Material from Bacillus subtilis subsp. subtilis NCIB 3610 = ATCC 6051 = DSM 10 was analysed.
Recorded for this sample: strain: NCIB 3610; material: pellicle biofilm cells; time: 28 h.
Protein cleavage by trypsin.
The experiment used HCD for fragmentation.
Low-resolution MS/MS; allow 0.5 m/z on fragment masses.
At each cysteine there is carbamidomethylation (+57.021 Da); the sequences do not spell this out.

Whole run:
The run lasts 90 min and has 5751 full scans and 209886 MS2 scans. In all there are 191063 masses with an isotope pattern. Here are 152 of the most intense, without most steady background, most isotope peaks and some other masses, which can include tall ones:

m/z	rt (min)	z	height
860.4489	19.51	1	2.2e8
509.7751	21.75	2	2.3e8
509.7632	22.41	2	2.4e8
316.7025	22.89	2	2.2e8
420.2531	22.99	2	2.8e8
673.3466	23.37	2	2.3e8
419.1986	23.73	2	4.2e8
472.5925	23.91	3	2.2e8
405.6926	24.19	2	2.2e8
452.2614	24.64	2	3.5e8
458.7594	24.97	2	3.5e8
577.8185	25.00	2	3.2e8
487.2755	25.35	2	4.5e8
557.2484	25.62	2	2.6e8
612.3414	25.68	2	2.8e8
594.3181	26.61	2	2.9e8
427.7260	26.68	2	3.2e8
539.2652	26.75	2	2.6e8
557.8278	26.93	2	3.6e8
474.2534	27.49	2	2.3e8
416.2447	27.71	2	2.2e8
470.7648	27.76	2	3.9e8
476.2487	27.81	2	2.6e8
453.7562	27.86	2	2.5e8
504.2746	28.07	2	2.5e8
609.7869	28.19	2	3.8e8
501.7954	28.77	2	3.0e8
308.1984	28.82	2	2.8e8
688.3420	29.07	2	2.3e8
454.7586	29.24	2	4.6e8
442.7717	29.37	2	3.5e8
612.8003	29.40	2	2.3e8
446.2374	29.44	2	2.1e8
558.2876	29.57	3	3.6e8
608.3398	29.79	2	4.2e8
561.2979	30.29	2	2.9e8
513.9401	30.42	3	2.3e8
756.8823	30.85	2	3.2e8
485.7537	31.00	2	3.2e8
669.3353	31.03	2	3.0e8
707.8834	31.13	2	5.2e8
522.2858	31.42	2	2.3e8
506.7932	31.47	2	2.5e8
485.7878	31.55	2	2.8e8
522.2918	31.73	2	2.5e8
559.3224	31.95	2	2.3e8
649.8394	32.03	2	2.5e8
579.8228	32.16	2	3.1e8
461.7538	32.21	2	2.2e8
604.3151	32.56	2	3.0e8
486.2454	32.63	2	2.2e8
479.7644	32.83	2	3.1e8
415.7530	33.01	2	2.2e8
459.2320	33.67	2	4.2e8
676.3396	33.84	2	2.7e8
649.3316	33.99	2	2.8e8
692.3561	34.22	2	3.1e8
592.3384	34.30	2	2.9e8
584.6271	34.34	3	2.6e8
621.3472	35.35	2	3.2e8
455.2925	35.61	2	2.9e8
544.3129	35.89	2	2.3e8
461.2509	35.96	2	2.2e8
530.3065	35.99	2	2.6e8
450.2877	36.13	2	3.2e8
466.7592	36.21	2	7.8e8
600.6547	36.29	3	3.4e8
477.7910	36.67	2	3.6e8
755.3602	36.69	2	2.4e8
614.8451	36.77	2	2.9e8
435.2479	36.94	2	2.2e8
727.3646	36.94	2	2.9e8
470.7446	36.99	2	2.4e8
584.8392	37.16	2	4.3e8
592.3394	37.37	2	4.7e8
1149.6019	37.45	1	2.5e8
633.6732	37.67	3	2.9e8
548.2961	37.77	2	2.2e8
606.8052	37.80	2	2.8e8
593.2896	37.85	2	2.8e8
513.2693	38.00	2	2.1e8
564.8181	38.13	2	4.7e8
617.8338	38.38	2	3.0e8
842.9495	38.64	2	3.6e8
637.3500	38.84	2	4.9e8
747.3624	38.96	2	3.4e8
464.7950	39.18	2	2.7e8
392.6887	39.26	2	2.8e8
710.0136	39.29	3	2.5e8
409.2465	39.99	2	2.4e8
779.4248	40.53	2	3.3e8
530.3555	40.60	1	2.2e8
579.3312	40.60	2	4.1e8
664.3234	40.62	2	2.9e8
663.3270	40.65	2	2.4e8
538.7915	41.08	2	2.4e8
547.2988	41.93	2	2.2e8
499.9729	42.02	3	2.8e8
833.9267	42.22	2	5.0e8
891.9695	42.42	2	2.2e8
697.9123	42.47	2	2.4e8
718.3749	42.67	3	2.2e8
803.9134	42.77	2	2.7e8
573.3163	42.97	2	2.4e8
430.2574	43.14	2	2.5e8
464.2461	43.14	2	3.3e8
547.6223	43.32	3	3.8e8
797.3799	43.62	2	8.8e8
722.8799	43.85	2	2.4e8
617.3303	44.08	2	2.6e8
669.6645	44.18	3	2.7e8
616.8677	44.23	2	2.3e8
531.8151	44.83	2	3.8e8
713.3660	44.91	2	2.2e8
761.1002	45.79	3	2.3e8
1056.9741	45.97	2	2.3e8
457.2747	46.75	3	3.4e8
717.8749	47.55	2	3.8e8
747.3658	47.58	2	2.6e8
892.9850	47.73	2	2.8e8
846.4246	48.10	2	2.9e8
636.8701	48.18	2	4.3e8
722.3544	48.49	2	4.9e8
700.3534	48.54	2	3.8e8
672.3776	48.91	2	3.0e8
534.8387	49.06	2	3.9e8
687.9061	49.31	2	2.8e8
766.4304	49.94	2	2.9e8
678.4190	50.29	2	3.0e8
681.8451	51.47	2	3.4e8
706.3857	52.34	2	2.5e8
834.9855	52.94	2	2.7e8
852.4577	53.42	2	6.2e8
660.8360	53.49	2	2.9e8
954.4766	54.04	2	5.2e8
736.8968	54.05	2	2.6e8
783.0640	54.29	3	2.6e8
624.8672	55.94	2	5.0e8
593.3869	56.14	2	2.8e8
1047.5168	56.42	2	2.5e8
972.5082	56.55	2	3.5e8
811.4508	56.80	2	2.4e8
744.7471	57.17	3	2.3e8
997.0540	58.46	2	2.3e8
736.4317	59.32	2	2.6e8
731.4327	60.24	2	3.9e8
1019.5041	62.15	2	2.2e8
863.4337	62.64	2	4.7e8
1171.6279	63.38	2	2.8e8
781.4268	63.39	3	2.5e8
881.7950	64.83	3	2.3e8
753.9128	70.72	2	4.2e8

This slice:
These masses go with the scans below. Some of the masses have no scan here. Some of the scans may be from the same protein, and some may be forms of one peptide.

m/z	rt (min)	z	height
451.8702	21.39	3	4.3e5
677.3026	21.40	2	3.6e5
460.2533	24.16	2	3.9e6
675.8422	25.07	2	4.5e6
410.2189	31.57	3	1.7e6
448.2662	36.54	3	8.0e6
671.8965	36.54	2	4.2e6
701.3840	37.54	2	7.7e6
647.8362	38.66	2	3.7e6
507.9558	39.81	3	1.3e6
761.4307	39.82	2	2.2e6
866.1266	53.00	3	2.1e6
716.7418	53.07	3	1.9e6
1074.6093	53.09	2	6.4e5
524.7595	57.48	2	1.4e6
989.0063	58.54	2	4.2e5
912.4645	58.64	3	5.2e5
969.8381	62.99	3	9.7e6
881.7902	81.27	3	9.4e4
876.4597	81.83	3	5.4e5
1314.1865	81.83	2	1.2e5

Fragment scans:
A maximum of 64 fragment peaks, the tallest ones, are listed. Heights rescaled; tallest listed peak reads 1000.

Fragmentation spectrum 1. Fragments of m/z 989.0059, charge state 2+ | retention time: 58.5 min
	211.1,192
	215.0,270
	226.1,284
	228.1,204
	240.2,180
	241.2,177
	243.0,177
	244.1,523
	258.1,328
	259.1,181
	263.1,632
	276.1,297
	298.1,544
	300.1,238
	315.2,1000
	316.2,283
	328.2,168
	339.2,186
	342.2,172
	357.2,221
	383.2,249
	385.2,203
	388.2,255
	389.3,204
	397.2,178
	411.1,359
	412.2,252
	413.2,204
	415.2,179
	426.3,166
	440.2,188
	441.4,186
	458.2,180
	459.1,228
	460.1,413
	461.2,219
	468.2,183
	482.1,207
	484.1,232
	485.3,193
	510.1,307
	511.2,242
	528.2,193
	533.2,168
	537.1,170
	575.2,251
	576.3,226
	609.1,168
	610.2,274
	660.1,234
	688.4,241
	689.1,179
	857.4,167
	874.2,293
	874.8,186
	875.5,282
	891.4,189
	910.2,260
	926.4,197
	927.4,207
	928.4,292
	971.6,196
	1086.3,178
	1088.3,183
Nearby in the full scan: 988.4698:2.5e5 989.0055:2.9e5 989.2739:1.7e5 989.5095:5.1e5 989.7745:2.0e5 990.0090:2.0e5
Interpreted peaks:
y2: 276.1
y4: 460.1
y5: 575.2
y6: 688.4
b3: 315.2
b8: 891.4
y2-H2O: 258.1
y7-NH3: 857.4
b3-NH3: 298.1
b4-NH3: 411.1
b5-NH3: 468.2
b8-NH3 or y7: 874.2
Proposed sequence: ANELGYDQVLWLDAIEK (99%)
Protein: Branched-chain-amino-acid transaminase 1 (ilvE, O31461)

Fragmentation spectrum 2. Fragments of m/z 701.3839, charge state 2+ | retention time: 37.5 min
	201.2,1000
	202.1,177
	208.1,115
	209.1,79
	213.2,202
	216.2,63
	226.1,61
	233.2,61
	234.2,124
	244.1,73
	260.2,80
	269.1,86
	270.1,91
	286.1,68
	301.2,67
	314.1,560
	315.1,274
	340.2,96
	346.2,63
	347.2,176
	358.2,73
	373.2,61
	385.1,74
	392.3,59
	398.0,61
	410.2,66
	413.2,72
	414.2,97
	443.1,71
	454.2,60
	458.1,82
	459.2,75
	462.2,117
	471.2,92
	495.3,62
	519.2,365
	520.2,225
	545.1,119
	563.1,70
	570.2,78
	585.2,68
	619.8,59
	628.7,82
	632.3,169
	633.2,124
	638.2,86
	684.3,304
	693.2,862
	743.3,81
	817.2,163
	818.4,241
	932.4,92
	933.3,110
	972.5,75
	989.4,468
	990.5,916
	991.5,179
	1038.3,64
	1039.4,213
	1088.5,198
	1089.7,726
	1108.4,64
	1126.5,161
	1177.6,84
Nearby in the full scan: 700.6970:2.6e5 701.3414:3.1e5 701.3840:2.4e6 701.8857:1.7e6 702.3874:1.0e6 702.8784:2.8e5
Interpreted peaks:
y2: 234.2
y3: 347.2
y4: 462.2
y5: 519.2
y6: 632.3
y8: 817.2
y9: 932.4
y10: 989.4
y10^2+: 495.3
y11: 1088.5
b2: 201.2
b3: 314.1
b4: 413.2
b6: 585.2
y2-H2O: 216.2
y7-NH3: 743.3
y10-NH3: 972.5
a3: 286.1
a4: 385.1
precursor-NH3^2+: 693.2
Proposed sequence: TVIVGDGQIGDLSK (99%)
Protein: Branched-chain-amino-acid transaminase 1 (ilvE, O31461)

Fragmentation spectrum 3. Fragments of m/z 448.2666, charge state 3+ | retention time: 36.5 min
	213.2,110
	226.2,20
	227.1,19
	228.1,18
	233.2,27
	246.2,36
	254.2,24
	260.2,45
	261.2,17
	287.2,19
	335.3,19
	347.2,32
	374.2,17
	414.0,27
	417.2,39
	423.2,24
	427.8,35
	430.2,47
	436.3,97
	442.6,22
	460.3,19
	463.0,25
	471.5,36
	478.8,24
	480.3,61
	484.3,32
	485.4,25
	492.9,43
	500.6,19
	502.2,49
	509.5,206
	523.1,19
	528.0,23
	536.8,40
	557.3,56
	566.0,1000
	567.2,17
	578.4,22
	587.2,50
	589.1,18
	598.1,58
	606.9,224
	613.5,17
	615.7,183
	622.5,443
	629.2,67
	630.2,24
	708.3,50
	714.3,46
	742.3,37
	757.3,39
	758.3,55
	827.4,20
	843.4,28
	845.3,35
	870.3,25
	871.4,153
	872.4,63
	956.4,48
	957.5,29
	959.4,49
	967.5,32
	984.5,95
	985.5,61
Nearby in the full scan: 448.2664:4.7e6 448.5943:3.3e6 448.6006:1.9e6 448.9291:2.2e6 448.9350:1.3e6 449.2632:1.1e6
Interpreted peaks:
y2: 260.2
y4: 502.2
y6: 714.3
y7: 870.3
y8^2+: 509.5
y9^2+: 566.0
y10^2+: 622.5
b2: 213.2
Proposed sequence: VLLFRPDQNIK (99%)
Protein: Branched-chain-amino-acid transaminase 1 (ilvE, O31461)

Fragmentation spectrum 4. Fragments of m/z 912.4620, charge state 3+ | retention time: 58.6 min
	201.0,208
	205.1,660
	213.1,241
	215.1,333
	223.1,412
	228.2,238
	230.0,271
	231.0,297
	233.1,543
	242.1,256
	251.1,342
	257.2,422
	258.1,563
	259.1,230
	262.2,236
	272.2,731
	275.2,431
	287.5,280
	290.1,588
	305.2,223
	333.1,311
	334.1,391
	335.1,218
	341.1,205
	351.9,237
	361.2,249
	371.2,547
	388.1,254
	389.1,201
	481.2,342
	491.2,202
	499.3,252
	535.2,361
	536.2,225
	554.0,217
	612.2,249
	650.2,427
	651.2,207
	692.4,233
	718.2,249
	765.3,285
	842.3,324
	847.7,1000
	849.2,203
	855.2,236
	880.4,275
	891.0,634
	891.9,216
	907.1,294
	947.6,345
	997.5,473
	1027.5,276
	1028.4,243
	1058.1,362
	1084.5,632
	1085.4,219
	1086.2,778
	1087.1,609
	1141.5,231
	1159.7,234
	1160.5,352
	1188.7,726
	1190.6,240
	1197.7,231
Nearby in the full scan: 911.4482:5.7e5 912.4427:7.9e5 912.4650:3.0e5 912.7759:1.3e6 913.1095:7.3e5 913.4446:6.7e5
Interpreted peaks:
y3: 371.2
y9: 1027.5
y10: 1190.6
y15^2+: 847.7
y16^2+: 891.0
y17^2+: 947.6
y18^2+: 997.5
b2: 251.1
b7: 842.3
b15^2+: 855.2
b2-H2O: 233.1
b3-H2O: 334.1
a2: 223.1
y4 or b4: 499.3
y5 or b5-H2O: 612.2
Proposed sequence: SYTFMIVLSPVGSYYGDDQLKPVR (99%)
Protein: Branched-chain-amino-acid transaminase 1 (ilvE, O31461)

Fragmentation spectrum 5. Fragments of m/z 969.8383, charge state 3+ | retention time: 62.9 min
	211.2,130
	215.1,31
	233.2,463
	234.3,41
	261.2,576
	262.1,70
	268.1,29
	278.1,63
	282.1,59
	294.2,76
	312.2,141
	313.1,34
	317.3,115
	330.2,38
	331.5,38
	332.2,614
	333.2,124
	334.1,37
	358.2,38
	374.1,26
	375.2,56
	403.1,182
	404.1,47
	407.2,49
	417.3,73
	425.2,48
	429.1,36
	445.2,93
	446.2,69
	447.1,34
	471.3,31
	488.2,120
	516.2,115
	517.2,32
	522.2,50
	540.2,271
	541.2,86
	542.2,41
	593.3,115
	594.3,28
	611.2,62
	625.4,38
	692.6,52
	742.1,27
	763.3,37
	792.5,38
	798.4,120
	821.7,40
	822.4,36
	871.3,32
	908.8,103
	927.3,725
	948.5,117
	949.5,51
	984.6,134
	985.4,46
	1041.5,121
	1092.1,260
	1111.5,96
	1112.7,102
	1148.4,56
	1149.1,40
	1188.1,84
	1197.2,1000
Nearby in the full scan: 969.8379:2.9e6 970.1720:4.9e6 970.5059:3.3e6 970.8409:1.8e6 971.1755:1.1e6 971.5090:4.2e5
Interpreted peaks:
y3: 317.3
y5: 593.3
y9: 948.5
y10: 1111.5
y17^2+: 927.3
y18^2+: 984.6
y19^2+: 1041.5
y22^3+: 798.4
b3: 282.1
b4: 445.2
b5: 516.2
a5: 488.2
y22-NH3^2+ or y22-H2O^2+: 1188.1
b5 isotope: 517.2
y5 isotope: 594.3
y9 isotope: 949.5
Proposed sequence: IAPYAPLTLDPSSSVFHYGQAVFEGLK (99%)
Protein: Branched-chain-amino-acid transaminase 1 (ilvE, O31461)

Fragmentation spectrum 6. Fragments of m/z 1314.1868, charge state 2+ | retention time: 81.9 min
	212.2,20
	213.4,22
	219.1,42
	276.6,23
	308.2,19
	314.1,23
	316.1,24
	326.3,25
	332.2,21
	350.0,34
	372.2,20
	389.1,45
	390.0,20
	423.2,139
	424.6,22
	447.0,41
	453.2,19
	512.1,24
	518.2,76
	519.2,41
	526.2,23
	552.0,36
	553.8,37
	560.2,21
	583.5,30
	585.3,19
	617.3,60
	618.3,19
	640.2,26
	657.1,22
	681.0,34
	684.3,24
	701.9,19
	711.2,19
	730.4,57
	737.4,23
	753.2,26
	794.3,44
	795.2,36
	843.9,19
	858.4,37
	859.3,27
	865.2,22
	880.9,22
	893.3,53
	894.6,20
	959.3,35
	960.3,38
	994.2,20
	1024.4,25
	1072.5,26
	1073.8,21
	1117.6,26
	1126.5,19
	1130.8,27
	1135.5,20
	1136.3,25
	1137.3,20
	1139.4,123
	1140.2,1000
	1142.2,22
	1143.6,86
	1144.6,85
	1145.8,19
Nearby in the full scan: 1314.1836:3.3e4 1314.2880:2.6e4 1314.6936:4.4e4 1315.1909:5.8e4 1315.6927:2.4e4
Interpreted peaks:
y3: 389.1
y4: 518.2
y5: 617.3
y6: 730.4
y7: 858.4
y8: 959.3
y9: 1072.5
y10: 1143.6
y20^2+: 1139.4
b2: 219.1
b3: 350.0
b4: 447.0
b3-H2O: 332.2
b5-H2O: 526.2
y5 isotope: 618.3
Proposed sequence: MSMPPLDEELVLEALTQLVELEK (99%)
Protein: Branched-chain-amino-acid transaminase 1 (ilvE, O31461)

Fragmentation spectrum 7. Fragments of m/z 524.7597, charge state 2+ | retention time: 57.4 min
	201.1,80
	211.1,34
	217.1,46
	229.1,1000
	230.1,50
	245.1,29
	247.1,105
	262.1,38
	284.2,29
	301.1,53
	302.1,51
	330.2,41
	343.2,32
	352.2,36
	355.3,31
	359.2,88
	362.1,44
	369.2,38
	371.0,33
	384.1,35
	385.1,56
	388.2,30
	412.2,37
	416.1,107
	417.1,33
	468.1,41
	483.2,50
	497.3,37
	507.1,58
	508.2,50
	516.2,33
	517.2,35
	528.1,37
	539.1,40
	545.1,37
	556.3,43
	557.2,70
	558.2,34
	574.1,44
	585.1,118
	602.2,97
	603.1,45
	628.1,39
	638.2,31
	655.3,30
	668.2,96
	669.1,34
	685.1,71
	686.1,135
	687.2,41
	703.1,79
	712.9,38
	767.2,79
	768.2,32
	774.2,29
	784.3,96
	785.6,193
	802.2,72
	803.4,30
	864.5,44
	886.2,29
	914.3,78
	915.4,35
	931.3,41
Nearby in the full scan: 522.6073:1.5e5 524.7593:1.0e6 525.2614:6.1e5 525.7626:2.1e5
Interpreted peaks:
y2: 247.1
b4: 416.1
b5: 602.2
b6: 703.1
b7: 802.2
b8: 931.3
y2-H2O: 229.1
b3-H2O: 284.2
b5-NH3: 585.1
b6-NH3: 686.1
b7-H2O: 784.3
b8-NH3: 914.3
b4 isotope: 417.1
b5 isotope: 603.1
b6-NH3 isotope: 687.2
b7 isotope: 803.4
b8-NH3 isotope: 915.4
Proposed sequence: GPFNWTVEV (99%)
Protein: Branched-chain-amino-acid transaminase 1 (ilvE, O31461)

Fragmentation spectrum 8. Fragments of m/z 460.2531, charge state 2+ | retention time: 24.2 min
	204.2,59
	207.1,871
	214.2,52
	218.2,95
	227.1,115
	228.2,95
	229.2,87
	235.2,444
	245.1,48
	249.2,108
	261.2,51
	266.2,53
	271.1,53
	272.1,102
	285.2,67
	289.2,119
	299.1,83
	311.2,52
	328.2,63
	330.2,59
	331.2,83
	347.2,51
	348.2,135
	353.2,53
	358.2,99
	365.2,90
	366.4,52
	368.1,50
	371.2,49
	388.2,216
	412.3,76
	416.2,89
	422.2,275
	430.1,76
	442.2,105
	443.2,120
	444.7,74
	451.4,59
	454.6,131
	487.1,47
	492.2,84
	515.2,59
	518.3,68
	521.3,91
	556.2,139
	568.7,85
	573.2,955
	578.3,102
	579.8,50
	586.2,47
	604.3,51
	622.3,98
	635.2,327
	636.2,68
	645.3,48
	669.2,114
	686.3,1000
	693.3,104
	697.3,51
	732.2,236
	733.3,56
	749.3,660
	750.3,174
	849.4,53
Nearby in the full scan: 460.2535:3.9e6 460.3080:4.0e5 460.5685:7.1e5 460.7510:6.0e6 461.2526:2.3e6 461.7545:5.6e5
Interpreted peaks:
y2: 218.2
y3: 365.2
y4: 422.2
y5: 521.3
y5^2+: 261.2
y6: 578.3
y7: 635.2
y8: 749.3
b3: 285.2
y3-H2O: 347.2
y3-NH3: 348.2
y8-NH3: 732.2
a5: 371.2
y7 isotope: 636.2
y8-NH3 isotope: 733.3
y8 isotope: 750.3
Proposed sequence: AVNGGVGFAK (99%)
Protein: Branched-chain-amino-acid transaminase 1 (ilvE, O31461)

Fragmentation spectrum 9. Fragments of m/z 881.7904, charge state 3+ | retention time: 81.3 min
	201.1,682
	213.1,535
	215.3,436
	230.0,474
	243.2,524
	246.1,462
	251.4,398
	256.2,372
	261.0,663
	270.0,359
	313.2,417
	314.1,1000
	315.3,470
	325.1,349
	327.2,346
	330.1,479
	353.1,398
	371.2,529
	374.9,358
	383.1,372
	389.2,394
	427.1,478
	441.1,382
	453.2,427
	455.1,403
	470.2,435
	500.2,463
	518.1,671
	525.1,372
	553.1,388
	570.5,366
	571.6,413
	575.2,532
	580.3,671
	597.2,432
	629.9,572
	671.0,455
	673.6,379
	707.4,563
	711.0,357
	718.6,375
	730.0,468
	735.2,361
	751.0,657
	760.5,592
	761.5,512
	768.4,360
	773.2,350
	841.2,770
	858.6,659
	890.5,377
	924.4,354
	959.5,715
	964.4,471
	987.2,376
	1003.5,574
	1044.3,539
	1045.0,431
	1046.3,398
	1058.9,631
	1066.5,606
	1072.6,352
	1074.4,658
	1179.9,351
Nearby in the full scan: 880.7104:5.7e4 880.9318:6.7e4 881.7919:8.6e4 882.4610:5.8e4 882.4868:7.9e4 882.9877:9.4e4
Compared with scan 6, this peptide measures about 15.99 Da heavier. The peaks in common include scan 6's y3, y4, y7, y8 and y9.
Interpreted peaks:
y3: 389.2
y4: 518.1
y7: 858.6
y8: 959.5
y9: 1072.6
b9: 1046.3
b11^2+: 629.9
b13^2+: 751.0
Proposed sequence: MSM(+15.99)PPLDEELVLEALTQLVELEK (65%); or M(+15.99)SMPPLDEELVLEALTQLVELEK (25%)
Positional isomers that this scan does not fully resolve.
Protein: Branched-chain-amino-acid transaminase 1 (ilvE, O31461)

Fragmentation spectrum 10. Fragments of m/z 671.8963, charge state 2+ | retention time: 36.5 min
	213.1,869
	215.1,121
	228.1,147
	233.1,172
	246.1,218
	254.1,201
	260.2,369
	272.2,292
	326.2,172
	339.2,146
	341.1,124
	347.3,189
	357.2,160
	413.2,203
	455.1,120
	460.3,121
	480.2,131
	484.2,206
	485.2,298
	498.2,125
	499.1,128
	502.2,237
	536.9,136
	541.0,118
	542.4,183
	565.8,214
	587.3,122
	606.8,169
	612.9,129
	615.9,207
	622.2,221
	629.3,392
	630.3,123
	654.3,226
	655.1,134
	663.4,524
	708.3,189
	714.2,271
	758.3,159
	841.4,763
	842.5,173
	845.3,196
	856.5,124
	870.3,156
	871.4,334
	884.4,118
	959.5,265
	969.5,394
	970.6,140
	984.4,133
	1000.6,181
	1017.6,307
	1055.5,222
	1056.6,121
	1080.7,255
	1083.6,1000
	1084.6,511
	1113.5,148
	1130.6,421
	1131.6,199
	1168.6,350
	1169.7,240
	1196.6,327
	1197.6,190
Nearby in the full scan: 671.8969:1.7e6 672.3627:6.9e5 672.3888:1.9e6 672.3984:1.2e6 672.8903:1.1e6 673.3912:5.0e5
The same neutral mass as scan 3, in a different charge state and at about the same time. Shared peaks include scan 3's b2, y2, y4, y6, y7 and y9^2+.
Interpreted peaks:
y2: 260.2
y4: 502.2
y6: 714.2
y7: 870.3
y8: 1017.6
y9: 1130.6
y9^2+: 565.8
b2: 213.1
b3: 326.2
b5: 629.3
b7: 841.4
b8: 969.5
b9: 1083.6
b9^2+: 542.4
b10: 1196.6
y4-H2O: 484.2
y9-NH3: 1113.5
b6-H2O: 708.3
a9: 1055.5
y4-NH3 or b8^2+: 485.2
b5 isotope: 630.3
b7 isotope: 842.5
b8 isotope: 970.6
b9 isotope: 1084.6
y9 isotope: 1131.6
b10 isotope: 1197.6
Proposed sequence: VLLFRPDQNIK (99%)
Protein: Branched-chain-amino-acid transaminase 1 (ilvE, O31461)

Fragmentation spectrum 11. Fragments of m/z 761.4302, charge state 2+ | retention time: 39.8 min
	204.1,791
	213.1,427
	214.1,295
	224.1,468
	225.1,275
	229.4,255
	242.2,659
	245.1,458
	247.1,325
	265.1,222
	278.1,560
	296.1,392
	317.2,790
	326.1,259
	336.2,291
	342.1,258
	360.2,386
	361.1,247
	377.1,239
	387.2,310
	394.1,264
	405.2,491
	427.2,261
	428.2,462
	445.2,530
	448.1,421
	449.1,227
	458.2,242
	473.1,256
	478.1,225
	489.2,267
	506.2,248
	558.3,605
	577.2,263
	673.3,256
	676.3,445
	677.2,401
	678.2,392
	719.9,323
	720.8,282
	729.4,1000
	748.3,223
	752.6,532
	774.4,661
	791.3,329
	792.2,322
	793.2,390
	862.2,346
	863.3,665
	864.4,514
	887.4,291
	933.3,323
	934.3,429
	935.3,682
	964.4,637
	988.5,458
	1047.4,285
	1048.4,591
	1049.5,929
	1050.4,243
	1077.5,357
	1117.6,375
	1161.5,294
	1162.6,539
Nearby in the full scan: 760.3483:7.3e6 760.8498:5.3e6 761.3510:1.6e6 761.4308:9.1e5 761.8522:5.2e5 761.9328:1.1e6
Interpreted peaks:
y2: 204.1
y3: 317.2
y4: 445.2
y5: 558.3
y6: 673.3
y7: 774.4
y8: 887.4
y9: 988.5
y10: 1117.6
b2: 242.2
b3: 405.2
b6: 748.3
b8: 964.4
b9: 1077.5
y4-H2O: 427.2
b2-H2O: 224.1
b3-H2O: 387.2
a3: 377.1
a4: 506.2
precursor-H2O^2+: 752.6
Proposed sequence: KLYETITDIQLGK (99%)
Protein: Branched-chain-amino-acid transaminase 1 (ilvE, O31461)

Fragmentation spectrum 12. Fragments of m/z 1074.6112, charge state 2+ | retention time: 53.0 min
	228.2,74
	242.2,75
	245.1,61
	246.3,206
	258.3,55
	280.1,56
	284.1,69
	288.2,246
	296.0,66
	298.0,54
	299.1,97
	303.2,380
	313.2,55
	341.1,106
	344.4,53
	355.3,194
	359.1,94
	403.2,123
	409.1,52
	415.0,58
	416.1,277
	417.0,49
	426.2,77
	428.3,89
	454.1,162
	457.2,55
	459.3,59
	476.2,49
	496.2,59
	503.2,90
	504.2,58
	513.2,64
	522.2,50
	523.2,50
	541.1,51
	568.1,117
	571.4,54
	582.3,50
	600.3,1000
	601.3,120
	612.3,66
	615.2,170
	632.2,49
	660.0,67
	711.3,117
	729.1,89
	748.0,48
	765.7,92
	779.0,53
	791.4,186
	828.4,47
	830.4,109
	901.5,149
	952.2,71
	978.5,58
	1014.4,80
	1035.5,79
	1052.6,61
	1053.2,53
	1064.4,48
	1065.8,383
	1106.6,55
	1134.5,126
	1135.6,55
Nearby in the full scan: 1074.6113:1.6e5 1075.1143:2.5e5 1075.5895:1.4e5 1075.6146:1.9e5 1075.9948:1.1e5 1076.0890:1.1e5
Interpreted peaks:
y2: 246.3
y3: 303.2
y4: 416.1
y5: 503.2
y6: 600.3
y7: 729.1
y8: 830.4
y9: 901.5
y10: 1014.4
b4: 359.1
b5: 522.2
b7: 791.4
b9: 1035.5
b10: 1134.5
b10^2+: 568.1
y6-H2O: 582.3
y7-H2O: 711.3
b4-H2O: 341.1
precursor-H2O^2+: 1065.8
y4 isotope: 417.0
y6 isotope: 601.3
b10 isotope: 1135.6
Proposed sequence: GTSLYIRPFVIATEPSLGVK (99%)
Protein: Branched-chain-amino-acid transaminase 1 (ilvE, O31461)

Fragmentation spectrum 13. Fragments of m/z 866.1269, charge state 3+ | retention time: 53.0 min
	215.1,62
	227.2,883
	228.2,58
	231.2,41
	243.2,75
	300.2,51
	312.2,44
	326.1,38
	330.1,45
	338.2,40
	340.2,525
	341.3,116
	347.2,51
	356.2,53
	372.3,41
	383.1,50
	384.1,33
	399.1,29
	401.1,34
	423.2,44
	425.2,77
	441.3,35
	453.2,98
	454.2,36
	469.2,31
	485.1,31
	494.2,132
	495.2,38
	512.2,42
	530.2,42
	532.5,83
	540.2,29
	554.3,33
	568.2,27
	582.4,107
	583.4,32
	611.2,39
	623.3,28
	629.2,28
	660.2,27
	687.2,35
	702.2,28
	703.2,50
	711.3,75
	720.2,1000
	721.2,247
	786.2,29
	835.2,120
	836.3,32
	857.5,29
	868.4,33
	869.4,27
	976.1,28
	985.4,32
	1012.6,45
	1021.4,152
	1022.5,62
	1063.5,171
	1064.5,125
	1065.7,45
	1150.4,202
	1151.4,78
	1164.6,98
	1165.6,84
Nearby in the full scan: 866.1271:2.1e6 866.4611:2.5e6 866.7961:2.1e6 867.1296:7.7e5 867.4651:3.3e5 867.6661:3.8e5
Interpreted peaks:
y5: 568.2
y10: 1063.5
y10^2+: 532.5
y11: 1164.6
b3: 300.2
b4: 401.1
b5: 530.2
b6: 629.2
b12^2+: 582.4
b5-H2O: 512.2
y10 isotope: 1064.5
y11 isotope: 1165.6
Proposed sequence: GELTEVFGTGTAAVVTPVGELNIHGK (90%)
Protein: Branched-chain-amino-acid transaminase 1 (ilvE, O31461)

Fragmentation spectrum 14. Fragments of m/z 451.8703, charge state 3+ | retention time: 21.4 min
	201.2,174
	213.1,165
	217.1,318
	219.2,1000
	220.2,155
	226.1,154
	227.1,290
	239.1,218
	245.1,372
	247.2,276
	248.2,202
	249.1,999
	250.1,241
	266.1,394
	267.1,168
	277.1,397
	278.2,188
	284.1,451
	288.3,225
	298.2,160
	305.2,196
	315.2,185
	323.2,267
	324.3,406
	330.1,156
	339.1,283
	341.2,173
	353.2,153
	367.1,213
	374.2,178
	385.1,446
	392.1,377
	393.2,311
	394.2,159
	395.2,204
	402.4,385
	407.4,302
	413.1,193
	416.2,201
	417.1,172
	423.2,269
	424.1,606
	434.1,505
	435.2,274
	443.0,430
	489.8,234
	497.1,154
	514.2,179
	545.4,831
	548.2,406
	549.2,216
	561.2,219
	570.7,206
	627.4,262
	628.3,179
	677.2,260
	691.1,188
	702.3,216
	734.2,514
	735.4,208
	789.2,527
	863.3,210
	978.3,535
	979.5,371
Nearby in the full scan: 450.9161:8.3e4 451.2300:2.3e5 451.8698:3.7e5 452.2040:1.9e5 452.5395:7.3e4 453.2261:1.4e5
Interpreted peaks:
y2: 284.1
y3: 385.1
y4: 548.2
y6: 734.2
y7: 863.3
y8: 978.3
y8^2+: 489.8
b2: 247.2
y2-H2O: 266.1
y3-H2O: 367.1
a2: 219.2
b6-H2O^2+ or y5-H2O^2+: 330.1
y5^2+ or b6^2+: 339.1
b6 or y5: 677.2
y6 isotope: 735.4
y8 isotope: 979.5
Proposed sequence: VFEDEGEYTHK (99%)
Protein: Uncharacterized protein YxiG (yxiG, P42299)

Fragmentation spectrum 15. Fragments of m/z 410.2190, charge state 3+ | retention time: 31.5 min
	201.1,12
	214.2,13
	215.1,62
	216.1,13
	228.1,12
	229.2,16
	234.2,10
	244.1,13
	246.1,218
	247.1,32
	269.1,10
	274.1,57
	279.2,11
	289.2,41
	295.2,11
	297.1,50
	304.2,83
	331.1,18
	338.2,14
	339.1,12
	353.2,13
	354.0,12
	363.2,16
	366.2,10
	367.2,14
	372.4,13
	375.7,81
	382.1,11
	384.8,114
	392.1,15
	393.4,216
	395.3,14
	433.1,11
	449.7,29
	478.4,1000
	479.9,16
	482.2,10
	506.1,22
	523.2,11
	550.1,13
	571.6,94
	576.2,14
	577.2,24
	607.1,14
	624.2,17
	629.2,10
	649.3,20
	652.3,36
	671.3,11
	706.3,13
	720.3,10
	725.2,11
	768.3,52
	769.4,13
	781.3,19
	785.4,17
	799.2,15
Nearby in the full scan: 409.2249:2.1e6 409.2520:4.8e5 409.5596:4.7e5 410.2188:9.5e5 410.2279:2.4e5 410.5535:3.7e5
Interpreted peaks:
y2: 304.2
y6^2+: 393.4
y7^2+: 449.7
y8^2+: 478.4
y9^2+: 571.6
b2: 274.1
y6-NH3: 768.3
a2: 246.1
y6-NH3 isotope: 769.4
Proposed sequence: SWGIPVREER (99%)
Protein: Branched-chain-amino-acid transaminase 1 (ilvE, O31461)

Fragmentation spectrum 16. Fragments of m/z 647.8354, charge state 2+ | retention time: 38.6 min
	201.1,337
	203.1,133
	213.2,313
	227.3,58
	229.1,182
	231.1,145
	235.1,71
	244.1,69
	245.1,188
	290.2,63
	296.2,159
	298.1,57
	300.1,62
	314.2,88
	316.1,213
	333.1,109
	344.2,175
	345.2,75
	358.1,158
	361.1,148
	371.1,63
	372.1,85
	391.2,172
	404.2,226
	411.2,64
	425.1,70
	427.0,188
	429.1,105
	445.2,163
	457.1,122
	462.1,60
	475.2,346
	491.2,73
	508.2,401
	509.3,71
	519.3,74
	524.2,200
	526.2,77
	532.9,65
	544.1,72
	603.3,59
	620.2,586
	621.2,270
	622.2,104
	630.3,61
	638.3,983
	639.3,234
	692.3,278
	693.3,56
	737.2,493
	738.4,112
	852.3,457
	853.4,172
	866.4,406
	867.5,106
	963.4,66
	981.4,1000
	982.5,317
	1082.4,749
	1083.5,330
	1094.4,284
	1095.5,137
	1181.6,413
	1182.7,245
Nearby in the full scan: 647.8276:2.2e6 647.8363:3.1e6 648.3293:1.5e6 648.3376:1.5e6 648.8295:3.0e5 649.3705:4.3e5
Interpreted peaks:
y3: 333.1
y4: 404.2
y5: 475.2
y6: 638.3
y7: 737.2
y8: 866.4
y9: 981.4
y9^2+: 491.2
y10: 1094.4
y11: 1181.6
b2: 201.1
b3: 314.2
b4: 429.1
y2-NH3: 229.1
y3-NH3: 316.1
y9-H2O: 963.4
b3-H2O: 296.2
b4-H2O: 411.2
y7 isotope: 738.4
y8 isotope: 867.5
y9 isotope: 982.5
y10 isotope: 1095.5
y11 isotope: 1182.7
Proposed sequence: ISIDEVYAASAR (99%)
Protein: Branched-chain-amino-acid transaminase 1 (ilvE, O31461)

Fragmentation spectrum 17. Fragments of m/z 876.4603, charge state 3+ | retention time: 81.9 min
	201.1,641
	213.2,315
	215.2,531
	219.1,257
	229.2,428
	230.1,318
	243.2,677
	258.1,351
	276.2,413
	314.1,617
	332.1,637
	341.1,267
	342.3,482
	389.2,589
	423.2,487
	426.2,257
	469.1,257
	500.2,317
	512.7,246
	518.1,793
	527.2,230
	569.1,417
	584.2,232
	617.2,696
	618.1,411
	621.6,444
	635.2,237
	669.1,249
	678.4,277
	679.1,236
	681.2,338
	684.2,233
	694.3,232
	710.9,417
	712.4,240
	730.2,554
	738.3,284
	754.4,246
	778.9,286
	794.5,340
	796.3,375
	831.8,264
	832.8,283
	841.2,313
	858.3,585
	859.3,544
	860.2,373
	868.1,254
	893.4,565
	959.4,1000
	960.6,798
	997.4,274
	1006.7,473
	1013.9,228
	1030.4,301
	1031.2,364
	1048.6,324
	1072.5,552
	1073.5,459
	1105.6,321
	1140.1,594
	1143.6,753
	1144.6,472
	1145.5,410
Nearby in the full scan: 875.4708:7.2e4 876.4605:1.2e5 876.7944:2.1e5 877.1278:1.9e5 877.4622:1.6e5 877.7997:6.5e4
Same neutral mass as scan 6, in a different charge state and at about the same time. Recurring here: that scan's y3, y4, y5, y6, y7, y8, y9 and y10.
Interpreted peaks:
y2: 276.2
y3: 389.2
y4: 518.1
y5: 617.2
y6: 730.2
y7: 858.3
y8: 959.4
y9: 1072.5
y10: 1143.6
y20^2+: 1140.1
b2: 219.1
b9: 1030.4
b11^2+: 621.6
b12^2+: 678.4
y6-H2O: 712.4
b7-H2O: 754.4
y9 isotope: 1073.5
y10 isotope: 1144.6
Proposed sequence: MSMPPLDEELVLEALTQLVELEK (99%)
Protein: Branched-chain-amino-acid transaminase 1 (ilvE, O31461)

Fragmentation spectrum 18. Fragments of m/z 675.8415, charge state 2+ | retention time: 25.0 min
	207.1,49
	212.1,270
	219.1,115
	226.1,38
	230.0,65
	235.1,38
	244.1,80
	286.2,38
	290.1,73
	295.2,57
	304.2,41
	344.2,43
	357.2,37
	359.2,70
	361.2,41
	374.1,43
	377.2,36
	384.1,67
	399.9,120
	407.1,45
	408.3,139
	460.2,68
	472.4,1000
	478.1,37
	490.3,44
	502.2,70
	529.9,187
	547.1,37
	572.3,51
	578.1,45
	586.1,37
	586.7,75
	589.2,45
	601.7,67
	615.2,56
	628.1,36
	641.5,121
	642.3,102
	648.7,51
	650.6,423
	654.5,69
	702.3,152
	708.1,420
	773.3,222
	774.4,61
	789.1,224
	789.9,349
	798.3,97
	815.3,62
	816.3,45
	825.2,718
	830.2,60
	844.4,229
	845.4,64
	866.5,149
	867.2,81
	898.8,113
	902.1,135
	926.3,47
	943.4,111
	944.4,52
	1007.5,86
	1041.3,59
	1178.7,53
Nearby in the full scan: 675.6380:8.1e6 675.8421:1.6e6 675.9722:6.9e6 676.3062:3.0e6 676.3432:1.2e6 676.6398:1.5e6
Interpreted peaks:
y3: 374.1
y4: 502.2
y5: 615.2
y6: 702.3
y7: 773.3
y8: 844.4
y9: 1007.5
y11: 1178.7
b3: 230.0
b4: 344.2
b6: 578.1
y2-NH3: 286.2
y3-NH3: 357.2
b3-H2O: 212.1
y7 isotope: 774.4
y8 isotope: 845.4
Proposed sequence: TAGNYAASLQAQR (90%)
Protein: Branched-chain-amino-acid transaminase 1 (ilvE, O31461)

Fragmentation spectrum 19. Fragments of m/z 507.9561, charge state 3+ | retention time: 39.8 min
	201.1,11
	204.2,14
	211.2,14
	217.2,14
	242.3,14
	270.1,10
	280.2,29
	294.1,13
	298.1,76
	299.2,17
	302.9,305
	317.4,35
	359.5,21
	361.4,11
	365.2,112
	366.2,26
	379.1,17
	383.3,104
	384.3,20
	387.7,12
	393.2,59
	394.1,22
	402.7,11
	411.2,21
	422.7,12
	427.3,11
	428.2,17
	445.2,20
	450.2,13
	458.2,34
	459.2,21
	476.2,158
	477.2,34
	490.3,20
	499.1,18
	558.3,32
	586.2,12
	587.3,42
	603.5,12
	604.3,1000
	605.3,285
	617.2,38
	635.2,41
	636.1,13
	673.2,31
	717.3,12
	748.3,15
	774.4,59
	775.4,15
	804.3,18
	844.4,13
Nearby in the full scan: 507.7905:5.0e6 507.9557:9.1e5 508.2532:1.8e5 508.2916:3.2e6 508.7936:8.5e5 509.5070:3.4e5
Same neutral mass as scan 11, at another charge and at about the same time. Recurring here: scan 11's y5, y6 and y7.
Interpreted peaks:
y5: 558.3
y6: 673.2
y7: 774.4
b5: 635.2
b5-H2O: 617.2
b5 isotope: 636.1
y7 isotope: 775.4
Proposed sequence: KLYETITDIQLGK (90%)
Protein: Branched-chain-amino-acid transaminase 1 (ilvE, O31461)

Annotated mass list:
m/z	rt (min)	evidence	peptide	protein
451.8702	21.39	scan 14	VFEDEGEYTHK	yxiG
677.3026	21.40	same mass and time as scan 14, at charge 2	VFEDEGEYTHK	yxiG
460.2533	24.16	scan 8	AVNGGVGFAK	ilvE
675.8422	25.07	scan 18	TAGNYAASLQAQR	ilvE
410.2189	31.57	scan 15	SWGIPVREER	ilvE
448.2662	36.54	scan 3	VLLFRPDQNIK	ilvE
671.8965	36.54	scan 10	VLLFRPDQNIK	ilvE
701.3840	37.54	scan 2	TVIVGDGQIGDLSK	ilvE
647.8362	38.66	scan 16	ISIDEVYAASAR	ilvE
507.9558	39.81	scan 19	KLYETITDIQLGK	ilvE
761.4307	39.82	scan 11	KLYETITDIQLGK	ilvE
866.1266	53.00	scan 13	GELTEVFGTGTAAVVTPVGELNIHGK	ilvE
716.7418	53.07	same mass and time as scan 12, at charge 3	GTSLYIRPFVIATEPSLGVK	ilvE
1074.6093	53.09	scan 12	GTSLYIRPFVIATEPSLGVK	ilvE
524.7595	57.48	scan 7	GPFNWTVEV	ilvE
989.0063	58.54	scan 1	ANELGYDQVLWLDAIEK	ilvE
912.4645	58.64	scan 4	SYTFMIVLSPVGSYYGDDQLKPVR	ilvE
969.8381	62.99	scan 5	IAPYAPLTLDPSSSVFHYGQAVFEGLK	ilvE
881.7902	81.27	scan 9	MSM(+15.99)PPLDEELVLEALTQLVELEK (site uncertain)	ilvE
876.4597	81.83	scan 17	MSMPPLDEELVLEALTQLVELEK	ilvE
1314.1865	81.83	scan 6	MSMPPLDEELVLEALTQLVELEK	ilvE

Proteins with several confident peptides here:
- Scans 1, 2, 3, 4, 5, 6, 7, 8, 9, 10, 11, 12, 13, 15, 16, 17, 18 and 19: 14 peptides of Branched-chain-amino-acid transaminase 1 (ilvE, O31461). These scans cover residues 48-74, 83-93, 102-124, 132-151, 155-178, 188-210, 212-228, 271-345 and 348-356 of its 356 residues.